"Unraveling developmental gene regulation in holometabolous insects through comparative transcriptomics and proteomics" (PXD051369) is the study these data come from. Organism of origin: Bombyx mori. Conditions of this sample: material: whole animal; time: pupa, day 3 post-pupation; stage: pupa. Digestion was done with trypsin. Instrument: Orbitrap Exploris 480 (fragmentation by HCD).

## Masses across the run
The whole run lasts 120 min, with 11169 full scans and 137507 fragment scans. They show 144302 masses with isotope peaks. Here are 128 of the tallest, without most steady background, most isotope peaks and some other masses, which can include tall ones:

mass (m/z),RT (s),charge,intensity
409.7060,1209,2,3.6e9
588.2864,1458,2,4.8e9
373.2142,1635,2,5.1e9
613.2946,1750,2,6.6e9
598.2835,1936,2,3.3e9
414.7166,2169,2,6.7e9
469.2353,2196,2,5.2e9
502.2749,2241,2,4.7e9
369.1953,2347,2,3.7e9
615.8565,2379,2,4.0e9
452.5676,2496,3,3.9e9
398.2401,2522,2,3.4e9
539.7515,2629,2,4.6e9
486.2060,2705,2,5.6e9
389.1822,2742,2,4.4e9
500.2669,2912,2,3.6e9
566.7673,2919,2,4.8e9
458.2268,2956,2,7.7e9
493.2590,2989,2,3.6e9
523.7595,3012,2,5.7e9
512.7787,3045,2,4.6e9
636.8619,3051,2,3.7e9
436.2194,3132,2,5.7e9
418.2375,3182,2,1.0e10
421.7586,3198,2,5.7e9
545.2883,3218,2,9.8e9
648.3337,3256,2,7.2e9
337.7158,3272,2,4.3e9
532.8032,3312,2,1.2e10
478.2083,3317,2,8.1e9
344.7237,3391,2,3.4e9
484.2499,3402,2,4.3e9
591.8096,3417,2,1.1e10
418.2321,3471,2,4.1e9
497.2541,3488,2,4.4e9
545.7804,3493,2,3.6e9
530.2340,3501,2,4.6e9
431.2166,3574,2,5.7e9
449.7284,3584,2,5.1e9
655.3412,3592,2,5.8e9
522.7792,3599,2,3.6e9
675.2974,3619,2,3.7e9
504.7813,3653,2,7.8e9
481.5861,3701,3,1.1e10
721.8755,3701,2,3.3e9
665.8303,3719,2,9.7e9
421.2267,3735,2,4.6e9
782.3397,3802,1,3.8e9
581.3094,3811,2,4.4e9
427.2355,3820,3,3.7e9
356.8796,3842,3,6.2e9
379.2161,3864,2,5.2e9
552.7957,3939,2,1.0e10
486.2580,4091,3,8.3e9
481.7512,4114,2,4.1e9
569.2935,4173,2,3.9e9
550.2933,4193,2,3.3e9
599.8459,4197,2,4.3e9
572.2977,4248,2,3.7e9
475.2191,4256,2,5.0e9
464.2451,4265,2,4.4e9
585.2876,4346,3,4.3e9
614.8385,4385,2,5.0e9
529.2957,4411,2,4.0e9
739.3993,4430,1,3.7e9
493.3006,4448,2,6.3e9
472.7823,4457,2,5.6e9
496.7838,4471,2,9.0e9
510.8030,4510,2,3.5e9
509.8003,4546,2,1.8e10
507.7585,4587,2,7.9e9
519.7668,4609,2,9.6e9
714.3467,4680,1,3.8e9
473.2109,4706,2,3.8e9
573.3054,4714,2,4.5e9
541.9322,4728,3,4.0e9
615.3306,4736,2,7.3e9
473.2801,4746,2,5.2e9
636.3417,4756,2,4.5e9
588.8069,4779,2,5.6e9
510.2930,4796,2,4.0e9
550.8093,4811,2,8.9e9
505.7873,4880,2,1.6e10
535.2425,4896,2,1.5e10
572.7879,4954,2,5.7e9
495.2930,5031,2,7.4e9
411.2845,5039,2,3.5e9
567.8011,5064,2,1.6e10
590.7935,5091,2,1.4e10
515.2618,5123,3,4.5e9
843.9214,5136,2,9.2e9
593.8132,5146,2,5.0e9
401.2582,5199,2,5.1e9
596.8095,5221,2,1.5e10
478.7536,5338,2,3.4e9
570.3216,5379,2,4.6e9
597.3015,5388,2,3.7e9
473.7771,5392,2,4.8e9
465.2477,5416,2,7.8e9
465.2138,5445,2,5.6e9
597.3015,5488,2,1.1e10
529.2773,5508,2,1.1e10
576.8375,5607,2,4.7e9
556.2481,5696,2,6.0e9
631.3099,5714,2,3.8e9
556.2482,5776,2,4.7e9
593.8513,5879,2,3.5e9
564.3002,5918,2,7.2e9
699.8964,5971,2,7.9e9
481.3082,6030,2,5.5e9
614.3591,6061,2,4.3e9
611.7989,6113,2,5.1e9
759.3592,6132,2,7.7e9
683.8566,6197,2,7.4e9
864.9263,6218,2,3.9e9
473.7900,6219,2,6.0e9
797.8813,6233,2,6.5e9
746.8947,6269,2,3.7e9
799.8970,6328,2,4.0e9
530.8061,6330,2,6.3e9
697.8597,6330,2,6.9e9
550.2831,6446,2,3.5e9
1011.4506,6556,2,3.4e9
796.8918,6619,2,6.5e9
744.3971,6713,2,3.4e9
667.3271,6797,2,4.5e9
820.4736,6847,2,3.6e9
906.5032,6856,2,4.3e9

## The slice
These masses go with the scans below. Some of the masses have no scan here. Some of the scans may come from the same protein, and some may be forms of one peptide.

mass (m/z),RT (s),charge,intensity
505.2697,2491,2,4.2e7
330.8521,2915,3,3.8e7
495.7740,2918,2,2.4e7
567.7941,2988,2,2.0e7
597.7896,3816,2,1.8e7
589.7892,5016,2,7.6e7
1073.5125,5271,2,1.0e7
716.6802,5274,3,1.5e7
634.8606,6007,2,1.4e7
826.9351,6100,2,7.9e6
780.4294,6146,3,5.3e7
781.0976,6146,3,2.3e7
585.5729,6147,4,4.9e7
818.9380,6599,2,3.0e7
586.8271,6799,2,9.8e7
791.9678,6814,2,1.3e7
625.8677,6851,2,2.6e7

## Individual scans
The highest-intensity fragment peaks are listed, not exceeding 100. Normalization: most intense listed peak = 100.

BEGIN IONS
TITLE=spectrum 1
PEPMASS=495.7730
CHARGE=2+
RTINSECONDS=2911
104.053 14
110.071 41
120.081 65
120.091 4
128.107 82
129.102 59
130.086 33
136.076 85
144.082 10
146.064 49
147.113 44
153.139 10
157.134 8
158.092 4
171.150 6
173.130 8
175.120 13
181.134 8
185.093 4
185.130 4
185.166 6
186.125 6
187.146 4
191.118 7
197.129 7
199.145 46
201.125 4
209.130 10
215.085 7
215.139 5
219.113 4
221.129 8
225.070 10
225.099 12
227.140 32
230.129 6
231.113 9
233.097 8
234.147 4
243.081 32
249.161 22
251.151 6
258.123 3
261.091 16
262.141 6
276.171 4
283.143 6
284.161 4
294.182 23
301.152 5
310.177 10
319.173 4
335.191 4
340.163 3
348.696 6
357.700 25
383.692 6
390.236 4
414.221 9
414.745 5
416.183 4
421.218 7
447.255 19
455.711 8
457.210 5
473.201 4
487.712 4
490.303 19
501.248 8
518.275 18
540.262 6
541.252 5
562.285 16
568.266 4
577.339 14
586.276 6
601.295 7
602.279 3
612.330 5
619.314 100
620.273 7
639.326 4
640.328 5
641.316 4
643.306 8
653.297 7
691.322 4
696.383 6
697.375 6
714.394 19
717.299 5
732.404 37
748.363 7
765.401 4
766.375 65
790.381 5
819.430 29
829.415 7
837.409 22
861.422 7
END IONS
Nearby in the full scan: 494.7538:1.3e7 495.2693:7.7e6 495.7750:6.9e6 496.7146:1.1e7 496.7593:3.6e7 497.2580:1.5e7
Ions assigned:
| m/z | ion |
|---|---|
| 136.076 | Y immonium |
| 120.081 | F immonium |
| 129.102 | y1-H2O+ |
| 147.113 | y1+ |
| 110.071 | H immonium |
| 130.086 | y1-NH3+ |
| 357.700 | y6++ |
| 294.182 | y2+ |
| 249.161 | a2+ |
| 714.394 | y6+ |
| 490.303 | y4+ |
| 577.339 | y5+ |
| 414.221 | b3+ |
| 501.248 | b4+ |
| 421.218 | internal-HSPV |
| 348.696 | y6-H2O++ |
| 697.375 | b6+ |
| 696.383 | y6-H2O+ |
| 276.171 | y2-H2O+ |
| 284.161 | internal-SPV |
Plausible peptides:
  YLHSPVFK, probability 0.98

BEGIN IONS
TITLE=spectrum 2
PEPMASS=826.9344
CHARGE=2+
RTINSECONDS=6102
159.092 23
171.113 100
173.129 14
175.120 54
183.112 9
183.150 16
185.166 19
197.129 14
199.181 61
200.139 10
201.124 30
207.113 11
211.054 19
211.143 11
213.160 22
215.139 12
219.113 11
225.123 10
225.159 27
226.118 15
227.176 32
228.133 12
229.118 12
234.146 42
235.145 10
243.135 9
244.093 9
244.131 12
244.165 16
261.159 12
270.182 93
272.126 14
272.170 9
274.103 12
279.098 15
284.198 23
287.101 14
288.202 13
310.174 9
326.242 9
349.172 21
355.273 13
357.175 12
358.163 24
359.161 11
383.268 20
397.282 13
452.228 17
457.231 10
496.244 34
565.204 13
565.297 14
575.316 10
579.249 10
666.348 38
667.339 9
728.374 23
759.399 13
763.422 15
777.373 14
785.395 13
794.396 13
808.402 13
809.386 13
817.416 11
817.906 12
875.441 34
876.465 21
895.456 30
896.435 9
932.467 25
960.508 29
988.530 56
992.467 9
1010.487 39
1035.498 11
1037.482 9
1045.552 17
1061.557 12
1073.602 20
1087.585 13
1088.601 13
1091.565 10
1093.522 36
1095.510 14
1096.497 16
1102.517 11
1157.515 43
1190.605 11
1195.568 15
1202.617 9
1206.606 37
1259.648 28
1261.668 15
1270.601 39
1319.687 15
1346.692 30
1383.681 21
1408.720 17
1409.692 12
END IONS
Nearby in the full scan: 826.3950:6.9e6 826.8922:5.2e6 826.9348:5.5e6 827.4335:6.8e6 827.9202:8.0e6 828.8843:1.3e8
Ions assigned:
| m/z | ion |
|---|---|
| 171.113 | b2+ |
| 270.182 | b3+ |
| 1157.515 | y10+ |
| 234.146 | y2+ |
| 1270.601 | y11+ |
| 1010.487 | y9+ |
| 666.348 | y6+ |
| 1206.606 | y11-CH4SO+ |
| 1093.522 | y10-CH4SO+ |
| 496.244 | y4+ |
| 895.456 | y8+ |
| 284.198 | internal-AVL |
| 1383.681 | y12+ |
| 349.172 | y3+ |
| 383.268 | b4+ |
| 1319.687 | y12-CH4SO+ |
| 777.373 | y7-NH3+ |
| 794.396 | y7+ |
| 397.282 | internal-AVLL |
| 355.273 | a4+ |
| 326.242 | internal-VLL |
| 992.467 | y9-H2O+ |
Plausible peptides:
  VAVLLM[Oxidation]DTQGLFDSK, probability 0.99

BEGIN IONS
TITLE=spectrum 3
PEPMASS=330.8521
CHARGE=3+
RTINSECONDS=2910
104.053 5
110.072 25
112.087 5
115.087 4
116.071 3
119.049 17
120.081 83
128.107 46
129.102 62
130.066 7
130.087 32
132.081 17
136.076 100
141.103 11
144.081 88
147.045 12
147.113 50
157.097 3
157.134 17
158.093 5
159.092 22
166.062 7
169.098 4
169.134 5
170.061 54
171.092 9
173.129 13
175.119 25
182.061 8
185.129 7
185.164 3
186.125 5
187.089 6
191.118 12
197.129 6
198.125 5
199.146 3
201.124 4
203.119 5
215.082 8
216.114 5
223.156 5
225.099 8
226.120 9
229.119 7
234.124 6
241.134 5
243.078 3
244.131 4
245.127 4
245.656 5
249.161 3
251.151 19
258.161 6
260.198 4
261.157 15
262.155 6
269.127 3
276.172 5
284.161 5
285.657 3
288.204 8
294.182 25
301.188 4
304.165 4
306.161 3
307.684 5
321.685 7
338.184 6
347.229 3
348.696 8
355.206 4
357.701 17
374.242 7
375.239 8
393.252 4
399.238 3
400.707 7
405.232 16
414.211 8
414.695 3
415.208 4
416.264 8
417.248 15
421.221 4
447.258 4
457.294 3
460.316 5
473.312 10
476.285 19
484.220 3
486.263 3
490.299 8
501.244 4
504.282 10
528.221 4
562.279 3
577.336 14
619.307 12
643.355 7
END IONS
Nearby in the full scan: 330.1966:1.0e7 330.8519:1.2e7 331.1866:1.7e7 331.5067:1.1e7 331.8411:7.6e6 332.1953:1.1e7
The same neutral mass as scan 1, at another charge and at about the same time. Recurring here: scan 1's b3+, b4+, y1+, y2+, y4+, y5+ and y6++.
Ions assigned:
| m/z | ion |
|---|---|
| 136.076 | Y immonium |
| 120.081 | F immonium |
| 129.102 | y1-H2O+ |
| 147.113 | y1+ |
| 130.087 | y1-NH3+ |
| 294.182 | y2+ |
| 110.072 | H immonium |
| 357.701 | y6++ |
| 577.336 | y5+ |
| 414.211 | b3+ |
| 490.299 | y4+ |
| 348.696 | y6-H2O++ |
| 375.239 | y3-H2O+ |
| 197.129 | y3++ |
| 338.184 | internal-LHS |
| 284.161 | internal-SPV |
| 245.656 | y4++ |
| 276.172 | y2-H2O+ |
| 393.252 | y3+ |
| 501.244 | b4+ |
| 421.221 | internal-HSPV |
| 249.161 | a2+ |
Plausible peptides:
  YLHSPVFK, probability 0.99

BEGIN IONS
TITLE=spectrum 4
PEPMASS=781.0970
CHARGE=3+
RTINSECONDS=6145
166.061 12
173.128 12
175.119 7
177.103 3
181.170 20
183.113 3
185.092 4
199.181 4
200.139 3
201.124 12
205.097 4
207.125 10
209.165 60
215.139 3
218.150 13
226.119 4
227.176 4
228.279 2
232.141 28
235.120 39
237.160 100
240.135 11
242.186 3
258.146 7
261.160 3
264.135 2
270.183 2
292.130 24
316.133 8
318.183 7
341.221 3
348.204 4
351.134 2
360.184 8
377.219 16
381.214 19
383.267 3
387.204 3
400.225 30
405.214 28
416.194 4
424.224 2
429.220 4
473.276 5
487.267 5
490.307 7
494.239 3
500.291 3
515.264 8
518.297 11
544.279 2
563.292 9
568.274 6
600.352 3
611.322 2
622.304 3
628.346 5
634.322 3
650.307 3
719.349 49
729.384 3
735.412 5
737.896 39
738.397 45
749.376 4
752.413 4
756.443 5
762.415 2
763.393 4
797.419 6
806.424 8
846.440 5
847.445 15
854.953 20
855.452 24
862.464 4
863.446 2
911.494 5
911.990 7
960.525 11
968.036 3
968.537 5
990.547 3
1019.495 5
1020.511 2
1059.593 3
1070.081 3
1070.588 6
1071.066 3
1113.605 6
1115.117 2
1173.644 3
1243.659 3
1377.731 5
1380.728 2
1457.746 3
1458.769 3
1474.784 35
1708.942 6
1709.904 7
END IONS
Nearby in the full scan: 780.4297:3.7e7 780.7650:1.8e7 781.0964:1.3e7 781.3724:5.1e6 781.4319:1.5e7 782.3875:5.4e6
Ions assigned:
| m/z | ion |
|---|---|
| 719.349 | y6+ |
| 738.397 | y13++ 13C |
| 235.120 | internal-PH |
| 737.896 | y13++ |
| 1474.784 | y13+ |
| 405.214 | b4+ |
| 232.141 | y2+ |
| 855.452 | y15++ 13C |
| 292.130 | internal-SGF |
| 854.953 | y15++ |
| 377.219 | a4+ |
| 847.445 | y7+ |
| 201.124 | b2+ |
| 173.128 | a2+ |
| 960.525 | y8+ |
| 240.135 | b3-H2O+ |
| 518.297 | b5+ |
| 207.125 | internal-PH-CO |
| 806.424 | y14++ |
| 515.264 | internal-PGFNV |
| 911.990 | y16++ 13C |
| 318.183 | internal-GFL |
| 490.307 | a5+ |
| 175.119 | y1+ |
| 258.146 | b3+ |
| 1070.588 | y19++ 13C |
| 1113.605 | y20++ |
| 797.419 | y14-H2O++ |
| 1377.731 | y12+ |
| 846.440 | y15-NH3++ |
| 911.494 | y16++ |
| 628.346 | internal-PGFNVL |
| 968.537 | y17++ 13C |
| 227.176 | internal-LL |
| 348.204 | internal-LPH |
| 226.119 | internal-PQ |
| 199.181 | internal-LL-CO |
| 416.194 | internal-PGFN |
| 205.097 | internal-GF |
| 177.103 | internal-GF-CO |
| 729.384 | y13-NH3++ |
| 1059.593 | y9+ |
| 494.239 | y4+ |
| 387.204 | b4-H2O+ |
| 1173.644 | y10+ |
| 242.186 | internal-LK |
| 261.160 | internal-FL |
| 183.113 | b2-H2O+ |
| 1070.081 | y19++ |
| 650.307 | internal-PHPGFN |
| 1457.746 | y13-NH3+ |
| 500.291 | b5-H2O+ |
| 968.036 | y17++ |
| 424.224 | y7++ |
Plausible peptides:
  ISGFLLPHPGFNVLKPQFDGR at M+2, probability 0.99

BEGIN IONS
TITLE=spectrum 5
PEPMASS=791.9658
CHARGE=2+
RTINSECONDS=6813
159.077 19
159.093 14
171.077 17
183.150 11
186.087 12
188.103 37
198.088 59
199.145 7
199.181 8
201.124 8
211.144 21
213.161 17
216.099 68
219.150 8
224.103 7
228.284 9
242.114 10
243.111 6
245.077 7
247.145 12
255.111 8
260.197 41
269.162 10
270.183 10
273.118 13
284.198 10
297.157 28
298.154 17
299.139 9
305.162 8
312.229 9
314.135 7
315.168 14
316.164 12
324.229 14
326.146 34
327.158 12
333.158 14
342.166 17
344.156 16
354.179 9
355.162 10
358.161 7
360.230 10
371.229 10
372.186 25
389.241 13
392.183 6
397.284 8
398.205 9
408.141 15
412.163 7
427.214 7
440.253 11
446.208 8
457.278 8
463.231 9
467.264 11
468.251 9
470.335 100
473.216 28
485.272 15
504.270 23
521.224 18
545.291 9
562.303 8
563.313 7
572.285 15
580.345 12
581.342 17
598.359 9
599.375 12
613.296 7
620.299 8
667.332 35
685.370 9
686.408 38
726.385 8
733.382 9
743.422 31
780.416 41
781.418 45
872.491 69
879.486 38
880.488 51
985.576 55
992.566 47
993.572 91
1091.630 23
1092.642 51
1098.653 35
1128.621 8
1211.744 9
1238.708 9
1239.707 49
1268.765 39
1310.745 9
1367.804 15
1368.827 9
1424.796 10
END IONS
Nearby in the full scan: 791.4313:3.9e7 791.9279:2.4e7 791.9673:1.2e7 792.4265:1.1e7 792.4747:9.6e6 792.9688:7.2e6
Ions assigned:
| m/z | ion |
|---|---|
| 470.335 | y4+ |
| 872.491 | y7+ |
| 216.099 | b2+ |
| 198.088 | b2-H2O+ |
| 985.576 | y8+ |
| 880.488 | b8-NH3+ |
| 260.197 | y2+ |
| 1268.765 | y11+ |
| 686.408 | y6+ |
| 188.103 | a2+ |
| 1098.653 | y9+ |
| 297.157 | b3-H2O+ |
| 372.186 | b4+ |
| 485.272 | b5+ |
| 159.093 | W immonium |
| 315.168 | b3+ |
| 324.229 | internal-PII |
| 599.375 | y5+ |
| 580.345 | b6-H2O+ |
| 467.264 | b5-H2O+ |
| 355.162 | b4-NH3+ |
| 371.229 | internal-TVGL |
| 270.183 | internal-VGL |
| 284.198 | internal-GLL |
| 354.179 | b4-H2O+ |
| 1211.744 | y10+ |
| 598.359 | b6+ |
| 468.251 | b5-NH3+ |
| 457.278 | a5+ |
| 397.284 | internal-GLLI |
| 314.135 | internal-SEP |
Plausible peptides:
  NTVGLLIWSEPIIK, probability 0.99
Probable second peptide in the scan: GTGGAFVLVLYDEIK [z=2] - b2+ 159.077, b4+ 273.118, b5+ 344.156, y3+ 389.241, y4+ 504.270, y5+ 667.332, y6+ 780.416, y7+ 879.486, y8+ 992.566, y10+ 1238.708

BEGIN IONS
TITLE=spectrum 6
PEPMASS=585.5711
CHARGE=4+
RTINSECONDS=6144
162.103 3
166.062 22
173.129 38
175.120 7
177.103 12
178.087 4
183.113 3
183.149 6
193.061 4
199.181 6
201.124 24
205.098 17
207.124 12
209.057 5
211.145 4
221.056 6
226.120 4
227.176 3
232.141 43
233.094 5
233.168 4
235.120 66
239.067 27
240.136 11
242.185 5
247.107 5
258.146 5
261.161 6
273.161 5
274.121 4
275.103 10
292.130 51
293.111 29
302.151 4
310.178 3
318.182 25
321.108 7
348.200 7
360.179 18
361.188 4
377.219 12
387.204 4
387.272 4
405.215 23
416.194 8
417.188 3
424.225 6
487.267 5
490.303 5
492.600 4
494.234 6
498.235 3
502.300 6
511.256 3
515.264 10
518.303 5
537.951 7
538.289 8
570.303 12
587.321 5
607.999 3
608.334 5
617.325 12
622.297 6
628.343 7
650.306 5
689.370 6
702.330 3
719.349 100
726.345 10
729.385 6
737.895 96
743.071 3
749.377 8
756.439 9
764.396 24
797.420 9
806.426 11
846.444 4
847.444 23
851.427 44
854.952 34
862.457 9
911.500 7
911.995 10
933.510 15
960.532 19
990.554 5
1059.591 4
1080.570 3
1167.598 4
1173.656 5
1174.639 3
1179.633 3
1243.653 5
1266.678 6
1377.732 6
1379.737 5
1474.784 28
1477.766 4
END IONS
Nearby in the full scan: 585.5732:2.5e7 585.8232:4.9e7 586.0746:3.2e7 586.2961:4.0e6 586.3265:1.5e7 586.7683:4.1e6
Ions assigned:
| m/z | ion |
|---|---|
| 719.349 | y6+ |
| 737.895 | y13++ |
| 235.120 | internal-PH |
| 292.130 | internal-SGF |
| 232.141 | y2+ |
| 173.129 | a2+ |
| 854.952 | y15++ |
| 1474.784 | y13+ |
| 318.182 | internal-GFL |
| 201.124 | b2+ |
| 405.215 | b4+ |
| 847.444 | y7+ |
| 960.532 | y8+ |
| 360.179 | y6++ |
| 205.098 | internal-GF |
| 377.219 | a4+ |
| 177.103 | internal-GF-CO |
| 207.124 | internal-PH-CO |
| 570.303 | y15+++ |
| 240.136 | b3-H2O+ |
| 806.426 | y14++ |
| 515.264 | internal-PGFNV |
| 911.995 | y16++ 13C |
| 797.420 | y14-H2O++ |
| 538.289 | y14+++ 13C |
| 416.194 | internal-PGFN |
| 175.120 | y1+ |
| 911.500 | y16++ |
| 628.343 | internal-PGFNVL |
| 537.951 | y14+++ |
| 729.385 | y13-NH3++ |
| 199.181 | internal-LL-CO |
| 689.370 | y12++ |
| 183.149 | internal-LP-CO |
| 494.234 | y4+ |
| 622.297 | y5+ |
| 261.161 | internal-FL |
| 1377.732 | y12+ |
| 424.225 | y7++ |
| 518.303 | b5+ |
| 242.185 | internal-LK |
| 650.306 | internal-PHPGFN |
| 490.303 | a5+ |
| 258.146 | b3+ |
| 587.321 | y10++ |
| 608.334 | y16+++ 13C |
| 226.120 | internal-PQ |
| 302.151 | internal-PGF |
| 846.444 | y15-NH3++ |
| 211.145 | internal-LP |
| 274.121 | internal-SGF-H2O |
| 387.204 | b4-H2O+ |
| 1059.591 | y9+ |
| 361.188 | internal-FNV |
| 702.330 | y6-NH3+ |
| 227.176 | internal-LL |
| 607.999 | y16+++ |
| 183.113 | b2-H2O+ |
Plausible peptides:
  ISGFLLPHPGFNVLKPQFDGR, probability 0.99

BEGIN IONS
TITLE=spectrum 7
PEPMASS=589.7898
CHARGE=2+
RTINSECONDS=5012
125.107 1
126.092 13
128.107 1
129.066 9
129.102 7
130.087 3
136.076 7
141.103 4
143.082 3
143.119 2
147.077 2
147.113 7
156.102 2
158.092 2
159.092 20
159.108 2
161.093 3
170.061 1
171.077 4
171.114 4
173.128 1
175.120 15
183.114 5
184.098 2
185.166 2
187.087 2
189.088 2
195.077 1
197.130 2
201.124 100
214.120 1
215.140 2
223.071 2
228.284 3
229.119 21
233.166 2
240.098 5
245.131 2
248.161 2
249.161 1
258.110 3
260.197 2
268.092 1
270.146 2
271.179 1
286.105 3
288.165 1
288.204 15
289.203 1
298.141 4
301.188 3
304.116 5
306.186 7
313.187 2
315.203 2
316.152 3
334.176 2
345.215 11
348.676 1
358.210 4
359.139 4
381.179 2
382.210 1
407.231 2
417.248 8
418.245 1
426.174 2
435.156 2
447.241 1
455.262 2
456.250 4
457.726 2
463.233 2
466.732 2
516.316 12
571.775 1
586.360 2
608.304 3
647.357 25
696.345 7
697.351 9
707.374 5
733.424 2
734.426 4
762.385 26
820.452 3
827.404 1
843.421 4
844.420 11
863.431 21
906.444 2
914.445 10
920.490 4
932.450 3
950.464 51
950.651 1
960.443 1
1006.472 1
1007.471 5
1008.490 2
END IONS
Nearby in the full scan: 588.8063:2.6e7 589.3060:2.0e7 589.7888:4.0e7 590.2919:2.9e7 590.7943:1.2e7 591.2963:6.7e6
Ions assigned:
| m/z | ion |
|---|---|
| 201.124 | a2+ |
| 950.464 | y8+ |
| 762.385 | y6+ |
| 647.357 | y5+ |
| 229.119 | b2+ |
| 863.431 | y7+ |
| 288.204 | y2+ |
| 175.120 | y1+ |
| 516.316 | y4+ |
| 417.248 | y3+ |
| 304.116 | internal-STD |
| 298.141 | b3-H2O+ |
| 171.077 | internal-ST-H2O |
| 932.450 | y8-H2O+ |
| 286.105 | internal-STD-H2O |
| 316.152 | b3+ |
| 161.093 | internal-ST-CO |
| 189.088 | internal-ST |
| 158.092 | y1-NH3+ |
| 435.156 | internal-STDM |
| 466.732 | y8-H2O++ |
| 271.179 | y2-NH3+ |
Plausible peptides:
  DLSTDMVELR, probability 0.99

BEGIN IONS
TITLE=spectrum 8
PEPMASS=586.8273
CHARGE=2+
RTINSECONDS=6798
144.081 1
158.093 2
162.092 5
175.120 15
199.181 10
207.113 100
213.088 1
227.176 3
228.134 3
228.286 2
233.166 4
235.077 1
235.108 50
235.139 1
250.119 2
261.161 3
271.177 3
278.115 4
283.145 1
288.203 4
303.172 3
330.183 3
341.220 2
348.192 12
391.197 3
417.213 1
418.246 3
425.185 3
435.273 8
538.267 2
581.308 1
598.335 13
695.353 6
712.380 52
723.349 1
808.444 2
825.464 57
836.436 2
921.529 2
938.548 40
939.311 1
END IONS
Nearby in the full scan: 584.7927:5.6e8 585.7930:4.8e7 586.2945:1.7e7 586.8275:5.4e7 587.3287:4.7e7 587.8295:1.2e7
Ions assigned:
| m/z | ion |
|---|---|
| 207.113 | a2+ |
| 825.464 | y6+ |
| 712.380 | y5+ |
| 235.108 | b2+ |
| 938.548 | y7+ |
| 175.120 | y1+ |
| 598.335 | y4+ |
| 348.192 | b3+ |
| 199.181 | internal-LL-CO |
| 435.273 | y3+ |
| 695.353 | y5-NH3+ |
| 233.166 | internal-FL-CO |
| 288.203 | y2+ |
| 278.115 | internal-NY |
| 418.246 | y3-NH3+ |
| 425.185 | internal-NYF |
| 261.161 | internal-FL |
| 391.197 | internal-LNY |
| 228.134 | internal-LN |
| 227.176 | internal-LL |
| 330.183 | b3-H2O+ |
| 271.177 | y2-NH3+ |
| 808.444 | y6-NH3+ |
| 341.220 | internal-LLN |
| 921.529 | y7-NH3+ |
| 538.267 | internal-LNYF |
| 250.119 | internal-NY-CO |
| 158.093 | y1-NH3+ |
| 581.308 | y4-NH3+ |
Plausible peptides:
  SFLLNYFLR, probability 0.99

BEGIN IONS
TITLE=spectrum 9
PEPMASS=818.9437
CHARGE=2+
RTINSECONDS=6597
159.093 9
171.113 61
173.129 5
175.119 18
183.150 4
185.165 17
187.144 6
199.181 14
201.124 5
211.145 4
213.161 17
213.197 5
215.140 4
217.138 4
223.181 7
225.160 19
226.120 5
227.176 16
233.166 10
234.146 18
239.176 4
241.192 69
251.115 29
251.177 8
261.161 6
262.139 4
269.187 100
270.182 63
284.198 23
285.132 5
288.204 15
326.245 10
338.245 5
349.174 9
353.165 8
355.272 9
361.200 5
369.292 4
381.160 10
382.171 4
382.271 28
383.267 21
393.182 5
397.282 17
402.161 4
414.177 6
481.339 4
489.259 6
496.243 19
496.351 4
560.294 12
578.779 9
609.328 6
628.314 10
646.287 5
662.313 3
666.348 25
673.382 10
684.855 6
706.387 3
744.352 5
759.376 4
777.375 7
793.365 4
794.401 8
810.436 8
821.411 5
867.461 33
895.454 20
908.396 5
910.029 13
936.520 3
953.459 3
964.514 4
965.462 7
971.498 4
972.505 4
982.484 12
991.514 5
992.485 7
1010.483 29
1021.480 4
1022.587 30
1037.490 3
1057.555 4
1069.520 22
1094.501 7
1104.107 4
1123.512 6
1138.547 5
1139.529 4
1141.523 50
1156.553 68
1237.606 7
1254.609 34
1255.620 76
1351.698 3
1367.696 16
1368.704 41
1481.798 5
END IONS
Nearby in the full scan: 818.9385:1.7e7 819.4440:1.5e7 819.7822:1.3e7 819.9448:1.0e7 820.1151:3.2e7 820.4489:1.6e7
Compared with scan 2, the neutral mass is about 15.98 Da lighter. Shared peaks include scan 2's b4+, y2+, y3+, y4+, y6+, y7+, y8+ and y9+. Shifted by that mass: that scan's y10+ to 1141.523, y11+ to 1254.609, y12+ to 1367.696.
Ions assigned:
| m/z | ion |
|---|---|
| 270.182 | b3+ |
| 171.113 | b2+ |
| 1141.523 | y10+ |
| 1254.609 | y11+ |
| 1010.483 | y9+ |
| 666.348 | y6+ |
| 284.198 | internal-AVL |
| 383.267 | b4+ |
| 895.454 | y8+ |
| 496.243 | y4+ |
| 234.146 | y2+ |
| 397.282 | internal-AVLL |
| 1367.696 | y12+ |
| 326.245 | internal-VLL |
| 355.272 | a4+ |
| 349.174 | y3+ |
| 794.401 | y7+ |
| 777.375 | y7-NH3+ |
| 609.328 | y5+ |
| 1123.512 | y10-H2O+ |
| 402.161 | internal-DTQG |
| 496.351 | b5+ |
Plausible peptides:
  VAVLLMDTQGLFDSK, probability 0.90

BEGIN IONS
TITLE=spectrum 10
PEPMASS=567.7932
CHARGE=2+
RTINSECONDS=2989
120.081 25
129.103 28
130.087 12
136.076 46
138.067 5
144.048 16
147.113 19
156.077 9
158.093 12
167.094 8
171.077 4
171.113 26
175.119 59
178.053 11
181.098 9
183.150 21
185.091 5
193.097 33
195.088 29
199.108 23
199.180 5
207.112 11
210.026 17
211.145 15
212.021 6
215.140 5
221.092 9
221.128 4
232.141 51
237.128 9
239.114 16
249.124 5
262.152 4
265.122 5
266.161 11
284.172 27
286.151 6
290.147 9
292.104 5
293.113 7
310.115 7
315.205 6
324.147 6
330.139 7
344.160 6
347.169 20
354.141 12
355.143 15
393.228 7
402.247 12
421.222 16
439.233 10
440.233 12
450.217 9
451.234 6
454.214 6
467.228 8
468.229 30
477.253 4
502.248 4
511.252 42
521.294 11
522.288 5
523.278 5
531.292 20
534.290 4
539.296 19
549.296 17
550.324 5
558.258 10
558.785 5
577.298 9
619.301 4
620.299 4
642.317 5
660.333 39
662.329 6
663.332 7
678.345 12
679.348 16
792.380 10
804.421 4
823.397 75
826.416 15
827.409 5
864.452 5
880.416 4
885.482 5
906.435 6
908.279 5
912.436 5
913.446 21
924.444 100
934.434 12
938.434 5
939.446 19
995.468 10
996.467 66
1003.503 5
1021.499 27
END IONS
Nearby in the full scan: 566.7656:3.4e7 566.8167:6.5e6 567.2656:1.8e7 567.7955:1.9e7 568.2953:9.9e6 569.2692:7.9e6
Ions assigned:
| m/z | ion |
|---|---|
| 924.444 | y7+ |
| 823.397 | y6+ |
| 175.119 | y1+ |
| 136.076 | Y immonium |
| 511.252 | y8++ |
| 660.333 | y5+ |
| 1021.499 | y8+ |
| 183.150 | a2+ |
| 531.292 | y4+ |
| 211.145 | b2+ |
| 158.093 | y1-NH3+ |
| 402.247 | y3+ |
| 906.435 | y7-H2O+ |
| 286.151 | y2-NH3+ |
| 454.214 | y7-NH3++ |
| 558.785 | precursor-H2O++ |
| 642.317 | y5-H2O+ |
| 502.248 | y8-H2O++ |
Plausible peptides:
  LPTYEEVQR, probability 0.99

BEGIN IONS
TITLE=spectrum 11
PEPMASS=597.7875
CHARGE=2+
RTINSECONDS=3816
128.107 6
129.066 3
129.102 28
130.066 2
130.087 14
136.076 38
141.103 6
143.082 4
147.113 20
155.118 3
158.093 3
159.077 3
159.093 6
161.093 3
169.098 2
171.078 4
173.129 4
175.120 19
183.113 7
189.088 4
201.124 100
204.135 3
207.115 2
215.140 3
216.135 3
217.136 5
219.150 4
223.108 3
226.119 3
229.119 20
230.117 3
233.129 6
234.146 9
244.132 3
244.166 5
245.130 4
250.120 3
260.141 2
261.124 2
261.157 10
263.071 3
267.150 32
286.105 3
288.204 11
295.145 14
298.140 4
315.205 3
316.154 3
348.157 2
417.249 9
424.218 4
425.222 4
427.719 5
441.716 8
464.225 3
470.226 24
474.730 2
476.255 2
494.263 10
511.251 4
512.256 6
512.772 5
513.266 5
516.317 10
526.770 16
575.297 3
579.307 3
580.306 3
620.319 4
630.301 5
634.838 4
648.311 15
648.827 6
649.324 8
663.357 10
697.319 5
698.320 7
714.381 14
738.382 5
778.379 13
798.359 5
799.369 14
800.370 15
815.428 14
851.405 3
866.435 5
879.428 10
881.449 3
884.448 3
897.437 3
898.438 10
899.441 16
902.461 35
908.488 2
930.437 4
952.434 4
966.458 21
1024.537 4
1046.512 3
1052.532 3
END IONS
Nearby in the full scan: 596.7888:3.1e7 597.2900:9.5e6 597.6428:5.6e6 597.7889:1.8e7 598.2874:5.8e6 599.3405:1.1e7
Compared with scan 7, this peptide measures about 16.00 Da heavier. The peaks in common include scan 7's b2+, b3+, y1+, y2+, y3+ and y4+. Shifted by that mass: that scan's y5+ to 663.357, y6+ to 778.379, y7+ to 879.428, y8+ to 966.458.
Ions assigned:
| m/z | ion |
|---|---|
| 201.124 | a2+ |
| 902.461 | y8-CH4SO+ |
| 966.458 | y8+ |
| 229.119 | b2+ |
| 175.120 | y1+ |
| 815.428 | y7-CH4SO+ |
| 714.381 | y6-CH4SO+ |
| 778.379 | y6+ |
| 288.204 | y2+ |
| 516.317 | y4+ |
| 663.357 | y5+ |
| 879.428 | y7+ |
| 417.249 | y3+ |
| 298.140 | b3-H2O+ |
| 316.154 | b3+ |
| 158.093 | y1-NH3+ |
| 474.730 | y8-H2O++ |
Plausible peptides:
  DLSTDM[Oxidation]VELR, probability 0.99

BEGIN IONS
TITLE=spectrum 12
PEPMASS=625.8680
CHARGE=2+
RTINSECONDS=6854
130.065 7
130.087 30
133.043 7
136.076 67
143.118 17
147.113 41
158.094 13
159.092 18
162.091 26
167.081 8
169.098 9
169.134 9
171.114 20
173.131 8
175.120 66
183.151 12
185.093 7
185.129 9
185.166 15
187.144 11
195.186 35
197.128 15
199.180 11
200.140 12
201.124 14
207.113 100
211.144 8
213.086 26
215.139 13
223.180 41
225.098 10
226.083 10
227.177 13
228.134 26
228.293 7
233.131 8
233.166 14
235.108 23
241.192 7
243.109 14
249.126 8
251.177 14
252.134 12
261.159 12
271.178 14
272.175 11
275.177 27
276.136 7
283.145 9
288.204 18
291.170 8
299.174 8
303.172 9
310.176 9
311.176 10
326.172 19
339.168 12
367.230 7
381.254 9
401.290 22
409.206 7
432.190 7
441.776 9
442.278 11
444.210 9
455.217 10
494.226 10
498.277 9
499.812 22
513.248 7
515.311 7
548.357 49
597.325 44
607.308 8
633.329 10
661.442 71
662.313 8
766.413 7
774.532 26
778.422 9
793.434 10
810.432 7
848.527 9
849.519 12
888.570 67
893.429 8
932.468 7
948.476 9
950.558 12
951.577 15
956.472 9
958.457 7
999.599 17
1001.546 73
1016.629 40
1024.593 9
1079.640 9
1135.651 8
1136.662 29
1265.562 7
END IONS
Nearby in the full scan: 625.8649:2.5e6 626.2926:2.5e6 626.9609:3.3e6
Ions assigned:
| m/z | ion |
|---|---|
| 207.113 | a2+ |
| 661.442 | y5+ |
| 888.570 | y7+ |
| 175.120 | y1+ |
| 548.357 | y4+ |
| 1016.629 | y8+ |
| 774.532 | y6+ |
| 235.108 | b2+ |
| 401.290 | y3+ |
| 288.204 | y2+ |
| 999.599 | y8-NH3+ |
| 271.178 | y2-NH3+ |
| 158.094 | y1-NH3+ |
Plausible peptides:
  SFQNLLFLIR, probability 0.99

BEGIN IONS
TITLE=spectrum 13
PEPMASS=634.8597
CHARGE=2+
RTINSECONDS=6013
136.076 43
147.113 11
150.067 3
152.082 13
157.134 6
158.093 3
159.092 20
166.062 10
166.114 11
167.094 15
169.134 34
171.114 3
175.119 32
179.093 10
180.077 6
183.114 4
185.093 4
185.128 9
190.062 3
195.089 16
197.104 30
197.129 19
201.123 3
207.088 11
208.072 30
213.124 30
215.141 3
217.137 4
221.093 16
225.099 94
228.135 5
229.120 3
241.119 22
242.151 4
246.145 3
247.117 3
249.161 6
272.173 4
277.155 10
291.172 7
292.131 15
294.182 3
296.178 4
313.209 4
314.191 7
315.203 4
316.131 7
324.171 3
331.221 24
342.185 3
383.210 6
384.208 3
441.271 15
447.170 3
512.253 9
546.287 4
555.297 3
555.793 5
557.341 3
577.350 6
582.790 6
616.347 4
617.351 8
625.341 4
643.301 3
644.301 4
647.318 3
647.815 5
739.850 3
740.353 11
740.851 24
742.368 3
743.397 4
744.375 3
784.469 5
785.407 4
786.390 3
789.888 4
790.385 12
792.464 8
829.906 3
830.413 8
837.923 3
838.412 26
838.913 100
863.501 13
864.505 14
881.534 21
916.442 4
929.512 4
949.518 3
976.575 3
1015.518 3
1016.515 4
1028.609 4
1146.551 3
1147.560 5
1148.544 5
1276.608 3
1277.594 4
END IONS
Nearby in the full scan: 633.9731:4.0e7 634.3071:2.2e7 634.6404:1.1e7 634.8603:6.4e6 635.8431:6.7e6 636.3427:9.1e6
Ions assigned:
| m/z | ion |
|---|---|
| 136.076 | Y immonium |
| 221.093 | b2+ |
| 292.131 | b3+ |
| 864.505 | y9+ 13C |
| 863.501 | y9+ |
| 147.113 | y1+ |
| 792.464 | y8+ |
| 201.123 | y2-NH3+ |
Plausible peptides:
  YGALAGFGLSLAK at M+1, probability 0.55
  anything else, probability 0.45

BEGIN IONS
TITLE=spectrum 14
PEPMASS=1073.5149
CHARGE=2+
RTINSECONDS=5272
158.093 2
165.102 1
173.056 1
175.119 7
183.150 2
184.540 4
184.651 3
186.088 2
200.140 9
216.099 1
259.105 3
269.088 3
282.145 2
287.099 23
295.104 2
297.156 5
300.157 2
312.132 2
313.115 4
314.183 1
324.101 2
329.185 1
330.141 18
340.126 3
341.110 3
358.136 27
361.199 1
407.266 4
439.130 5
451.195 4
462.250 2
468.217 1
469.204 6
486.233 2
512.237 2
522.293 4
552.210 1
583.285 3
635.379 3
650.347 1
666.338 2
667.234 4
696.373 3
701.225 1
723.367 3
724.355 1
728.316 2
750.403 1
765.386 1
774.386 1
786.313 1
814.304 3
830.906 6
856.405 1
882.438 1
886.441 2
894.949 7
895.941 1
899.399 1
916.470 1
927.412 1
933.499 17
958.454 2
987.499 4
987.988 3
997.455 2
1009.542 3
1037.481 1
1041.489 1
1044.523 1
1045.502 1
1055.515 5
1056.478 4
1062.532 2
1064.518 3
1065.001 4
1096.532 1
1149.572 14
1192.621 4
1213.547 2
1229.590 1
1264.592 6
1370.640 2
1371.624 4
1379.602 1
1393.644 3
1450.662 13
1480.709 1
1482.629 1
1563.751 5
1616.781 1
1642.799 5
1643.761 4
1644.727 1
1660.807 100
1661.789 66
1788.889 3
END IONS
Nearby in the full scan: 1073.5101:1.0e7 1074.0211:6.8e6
Ions assigned:
| m/z | ion |
|---|---|
| 1660.807 | y15+ |
| 358.136 | b4+ |
| 287.099 | b3+ |
| 330.141 | a4+ |
| 933.499 | y8+ |
| 1149.572 | y10+ |
| 1450.662 | y13+ |
| 200.140 | internal-AK |
| 894.949 | y16++ |
| 175.119 | y1+ |
| 469.204 | b5-NH3+ |
| 830.906 | y15++ |
| 1264.592 | y11+ |
| 1563.751 | y14+ |
| 1642.799 | y15-H2O+ |
| 987.499 | y18++ |
| 1065.001 | precursor-NH3++ |
| 1643.761 | y15-NH3+ |
| 1064.518 | precursor-H2O++ |
| 340.126 | b4-H2O+ |
| 723.367 | y6+ |
| 259.105 | a3+ |
| 1393.644 | y12+ |
| 696.373 | b7+ |
| 583.285 | b6+ |
| 341.110 | b4-NH3+ |
| 1788.889 | y16+ |
| 269.088 | b3-H2O+ |
| 997.455 | b10+ |
| 1213.547 | b12+ |
| 158.093 | y1-NH3+ |
| 486.233 | b5+ |
| 1062.532 | y9+ |
| 512.237 | internal-PLGED |
| 666.338 | y5+ |
| 300.157 | internal-LGE |
| 886.441 | y16-NH3++ |
| 282.145 | internal-LGE-H2O |
| 186.088 | internal-NA |
| 462.250 | y3+ |
| 173.056 | b2+ |
| 882.438 | b9+ |
| 916.470 | y8-NH3+ |
| 361.199 | y2+ |
| 314.183 | internal-NAK |
| 468.217 | b5-H2O+ |
| 1044.523 | y9-H2O+ |
| 1045.502 | y9-NH3+ |
| 1480.709 | b15+ |
Plausible peptides:
  GDNAKPLGEDSEPLGGFTWR, probability 0.99

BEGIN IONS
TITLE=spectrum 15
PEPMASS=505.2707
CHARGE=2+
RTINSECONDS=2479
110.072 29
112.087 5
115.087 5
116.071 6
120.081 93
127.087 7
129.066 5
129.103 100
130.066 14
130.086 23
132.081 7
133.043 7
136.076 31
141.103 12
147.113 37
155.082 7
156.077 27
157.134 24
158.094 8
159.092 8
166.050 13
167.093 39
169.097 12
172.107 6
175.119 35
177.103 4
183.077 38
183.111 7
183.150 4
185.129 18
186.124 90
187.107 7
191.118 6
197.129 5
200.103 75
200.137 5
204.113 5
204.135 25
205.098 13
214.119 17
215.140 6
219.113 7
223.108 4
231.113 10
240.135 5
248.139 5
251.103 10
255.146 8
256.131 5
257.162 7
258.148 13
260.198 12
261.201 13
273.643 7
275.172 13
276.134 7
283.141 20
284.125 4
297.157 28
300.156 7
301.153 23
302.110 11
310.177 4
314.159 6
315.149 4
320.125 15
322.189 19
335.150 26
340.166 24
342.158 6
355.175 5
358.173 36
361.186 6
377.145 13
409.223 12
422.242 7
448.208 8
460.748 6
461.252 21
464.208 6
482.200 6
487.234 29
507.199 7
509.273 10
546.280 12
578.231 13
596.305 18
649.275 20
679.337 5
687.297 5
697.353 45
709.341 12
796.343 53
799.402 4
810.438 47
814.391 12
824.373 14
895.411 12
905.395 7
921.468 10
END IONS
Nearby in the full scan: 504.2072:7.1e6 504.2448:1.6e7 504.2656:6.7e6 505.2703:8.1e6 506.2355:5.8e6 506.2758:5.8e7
Ions assigned:
| m/z | ion |
|---|---|
| 129.103 | y1-H2O+ |
| 120.081 | F immonium |
| 200.103 | b2+ |
| 810.438 | y7+ |
| 697.353 | y6+ |
| 183.077 | b2-NH3+ |
| 147.113 | y1+ |
| 130.086 | y1-NH3+ |
| 596.305 | y5+ |
| 275.172 | y2+ |
| 258.148 | y2-NH3+ |
| 921.468 | y8-NH3+ |
| 509.273 | y4+ |
| 422.242 | y3+ |
| 257.162 | y2-H2O+ |
| 460.748 | y8-H2O++ |
| 172.107 | a2+ |
| 679.337 | y6-H2O+ |
Plausible peptides:
  AQITSSFQK, probability 0.99

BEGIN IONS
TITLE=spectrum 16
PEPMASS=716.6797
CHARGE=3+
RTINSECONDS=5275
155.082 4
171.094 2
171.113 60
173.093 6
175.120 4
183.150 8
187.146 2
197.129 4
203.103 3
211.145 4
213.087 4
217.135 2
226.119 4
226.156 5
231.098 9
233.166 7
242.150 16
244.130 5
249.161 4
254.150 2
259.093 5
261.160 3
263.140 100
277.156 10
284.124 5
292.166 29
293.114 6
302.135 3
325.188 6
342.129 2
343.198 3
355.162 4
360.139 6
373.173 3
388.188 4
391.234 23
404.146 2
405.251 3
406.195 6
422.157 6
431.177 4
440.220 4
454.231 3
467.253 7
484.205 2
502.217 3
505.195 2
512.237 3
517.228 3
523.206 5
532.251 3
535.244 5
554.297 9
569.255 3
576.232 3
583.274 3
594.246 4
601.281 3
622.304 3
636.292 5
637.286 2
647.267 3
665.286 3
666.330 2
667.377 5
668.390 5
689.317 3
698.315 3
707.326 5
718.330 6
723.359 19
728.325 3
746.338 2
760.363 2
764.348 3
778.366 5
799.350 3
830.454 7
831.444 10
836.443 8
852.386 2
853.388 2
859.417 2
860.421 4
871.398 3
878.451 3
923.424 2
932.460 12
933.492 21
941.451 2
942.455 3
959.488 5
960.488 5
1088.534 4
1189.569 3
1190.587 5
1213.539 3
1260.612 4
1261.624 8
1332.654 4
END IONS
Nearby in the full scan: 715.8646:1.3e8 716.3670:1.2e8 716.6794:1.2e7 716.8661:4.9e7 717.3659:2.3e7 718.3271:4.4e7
Ions assigned:
| m/z | ion |
|---|---|
| 933.492 | y8+ |
| 723.359 | y6+ |
| 836.443 | y7+ |
| 467.253 | y8++ |
| 175.120 | y1+ |
| 1213.539 | b12+ |
| 666.330 | y5+ |
| 760.363 | b16-H2O++ |
Plausible peptides:
  GDNAKPLGEDSEPLGGFTWR at M+2, probability 0.75
  anything else, probability 0.25

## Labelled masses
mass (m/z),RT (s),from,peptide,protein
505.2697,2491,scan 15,AQITSSFQK,GB1/RHD3-type G domain-containing protein (A0A8R1WMJ9)
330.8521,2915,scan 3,YLHSPVFK,GB1/RHD3-type G domain-containing protein (A0A8R1WMJ9)
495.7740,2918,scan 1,YLHSPVFK,GB1/RHD3-type G domain-containing protein (A0A8R1WMJ9)
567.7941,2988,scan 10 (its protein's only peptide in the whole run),LPTYEEVQR,NEDD4 family-interacting protein 1-like (A0A8R2QYR5) (rests on one peptide)
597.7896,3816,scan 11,DLSTDM[Oxidation]VELR,GB1/RHD3-type G domain-containing protein (A0A8R1WMJ9)
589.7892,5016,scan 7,DLSTDMVELR,GB1/RHD3-type G domain-containing protein (A0A8R1WMJ9)
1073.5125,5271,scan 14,GDNAKPLGEDSEPLGGFTWR,GB1/RHD3-type G domain-containing protein (A0A8R1WMJ9)
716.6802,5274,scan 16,GDNAKPLGEDSEPLGGFTWR at M+2 (uncertain),"GB1/RHD3-type G domain-containing protein (A0A8R1WMJ9), if the peptide is right"
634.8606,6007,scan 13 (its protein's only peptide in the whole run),YGALAGFGLSLAK at M+1 (uncertain),"NEDD4 family-interacting protein 1-like (A0A8R2QYR5), if the peptide is right (rests on one peptide)"
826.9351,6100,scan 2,VAVLLM[Oxidation]DTQGLFDSK,GB1/RHD3-type G domain-containing protein (A0A8R1WMJ9)
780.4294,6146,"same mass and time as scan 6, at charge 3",ISGFLLPHPGFNVLKPQFDGR,GB1/RHD3-type G domain-containing protein (A0A8R1WMJ9)
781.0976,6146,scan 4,ISGFLLPHPGFNVLKPQFDGR at M+2,GB1/RHD3-type G domain-containing protein (A0A8R1WMJ9)
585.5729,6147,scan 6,ISGFLLPHPGFNVLKPQFDGR,GB1/RHD3-type G domain-containing protein (A0A8R1WMJ9)
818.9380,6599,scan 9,VAVLLMDTQGLFDSK,GB1/RHD3-type G domain-containing protein (A0A8R1WMJ9)
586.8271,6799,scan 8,SFLLNYFLR,GB1/RHD3-type G domain-containing protein (A0A8R1WMJ9)
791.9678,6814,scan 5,NTVGLLIWSEPIIK,GB1/RHD3-type G domain-containing protein (A0A8R1WMJ9)
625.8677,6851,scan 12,SFQNLLFLIR,GB1/RHD3-type G domain-containing protein (A0A8R1WMJ9)

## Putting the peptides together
- Scans 1, 2, 3, 4, 5, 6, 7, 8, 9, 11, 12, 14 and 15: 9 peptides of GB1/RHD3-type G domain-containing protein (101742225, A0A8R1WMJ9). These scans cover residues 54-70, 74-93, 99-112, 120-134, 188-197 and 225-264 of its 751 residues. Scan 16 may belong here too.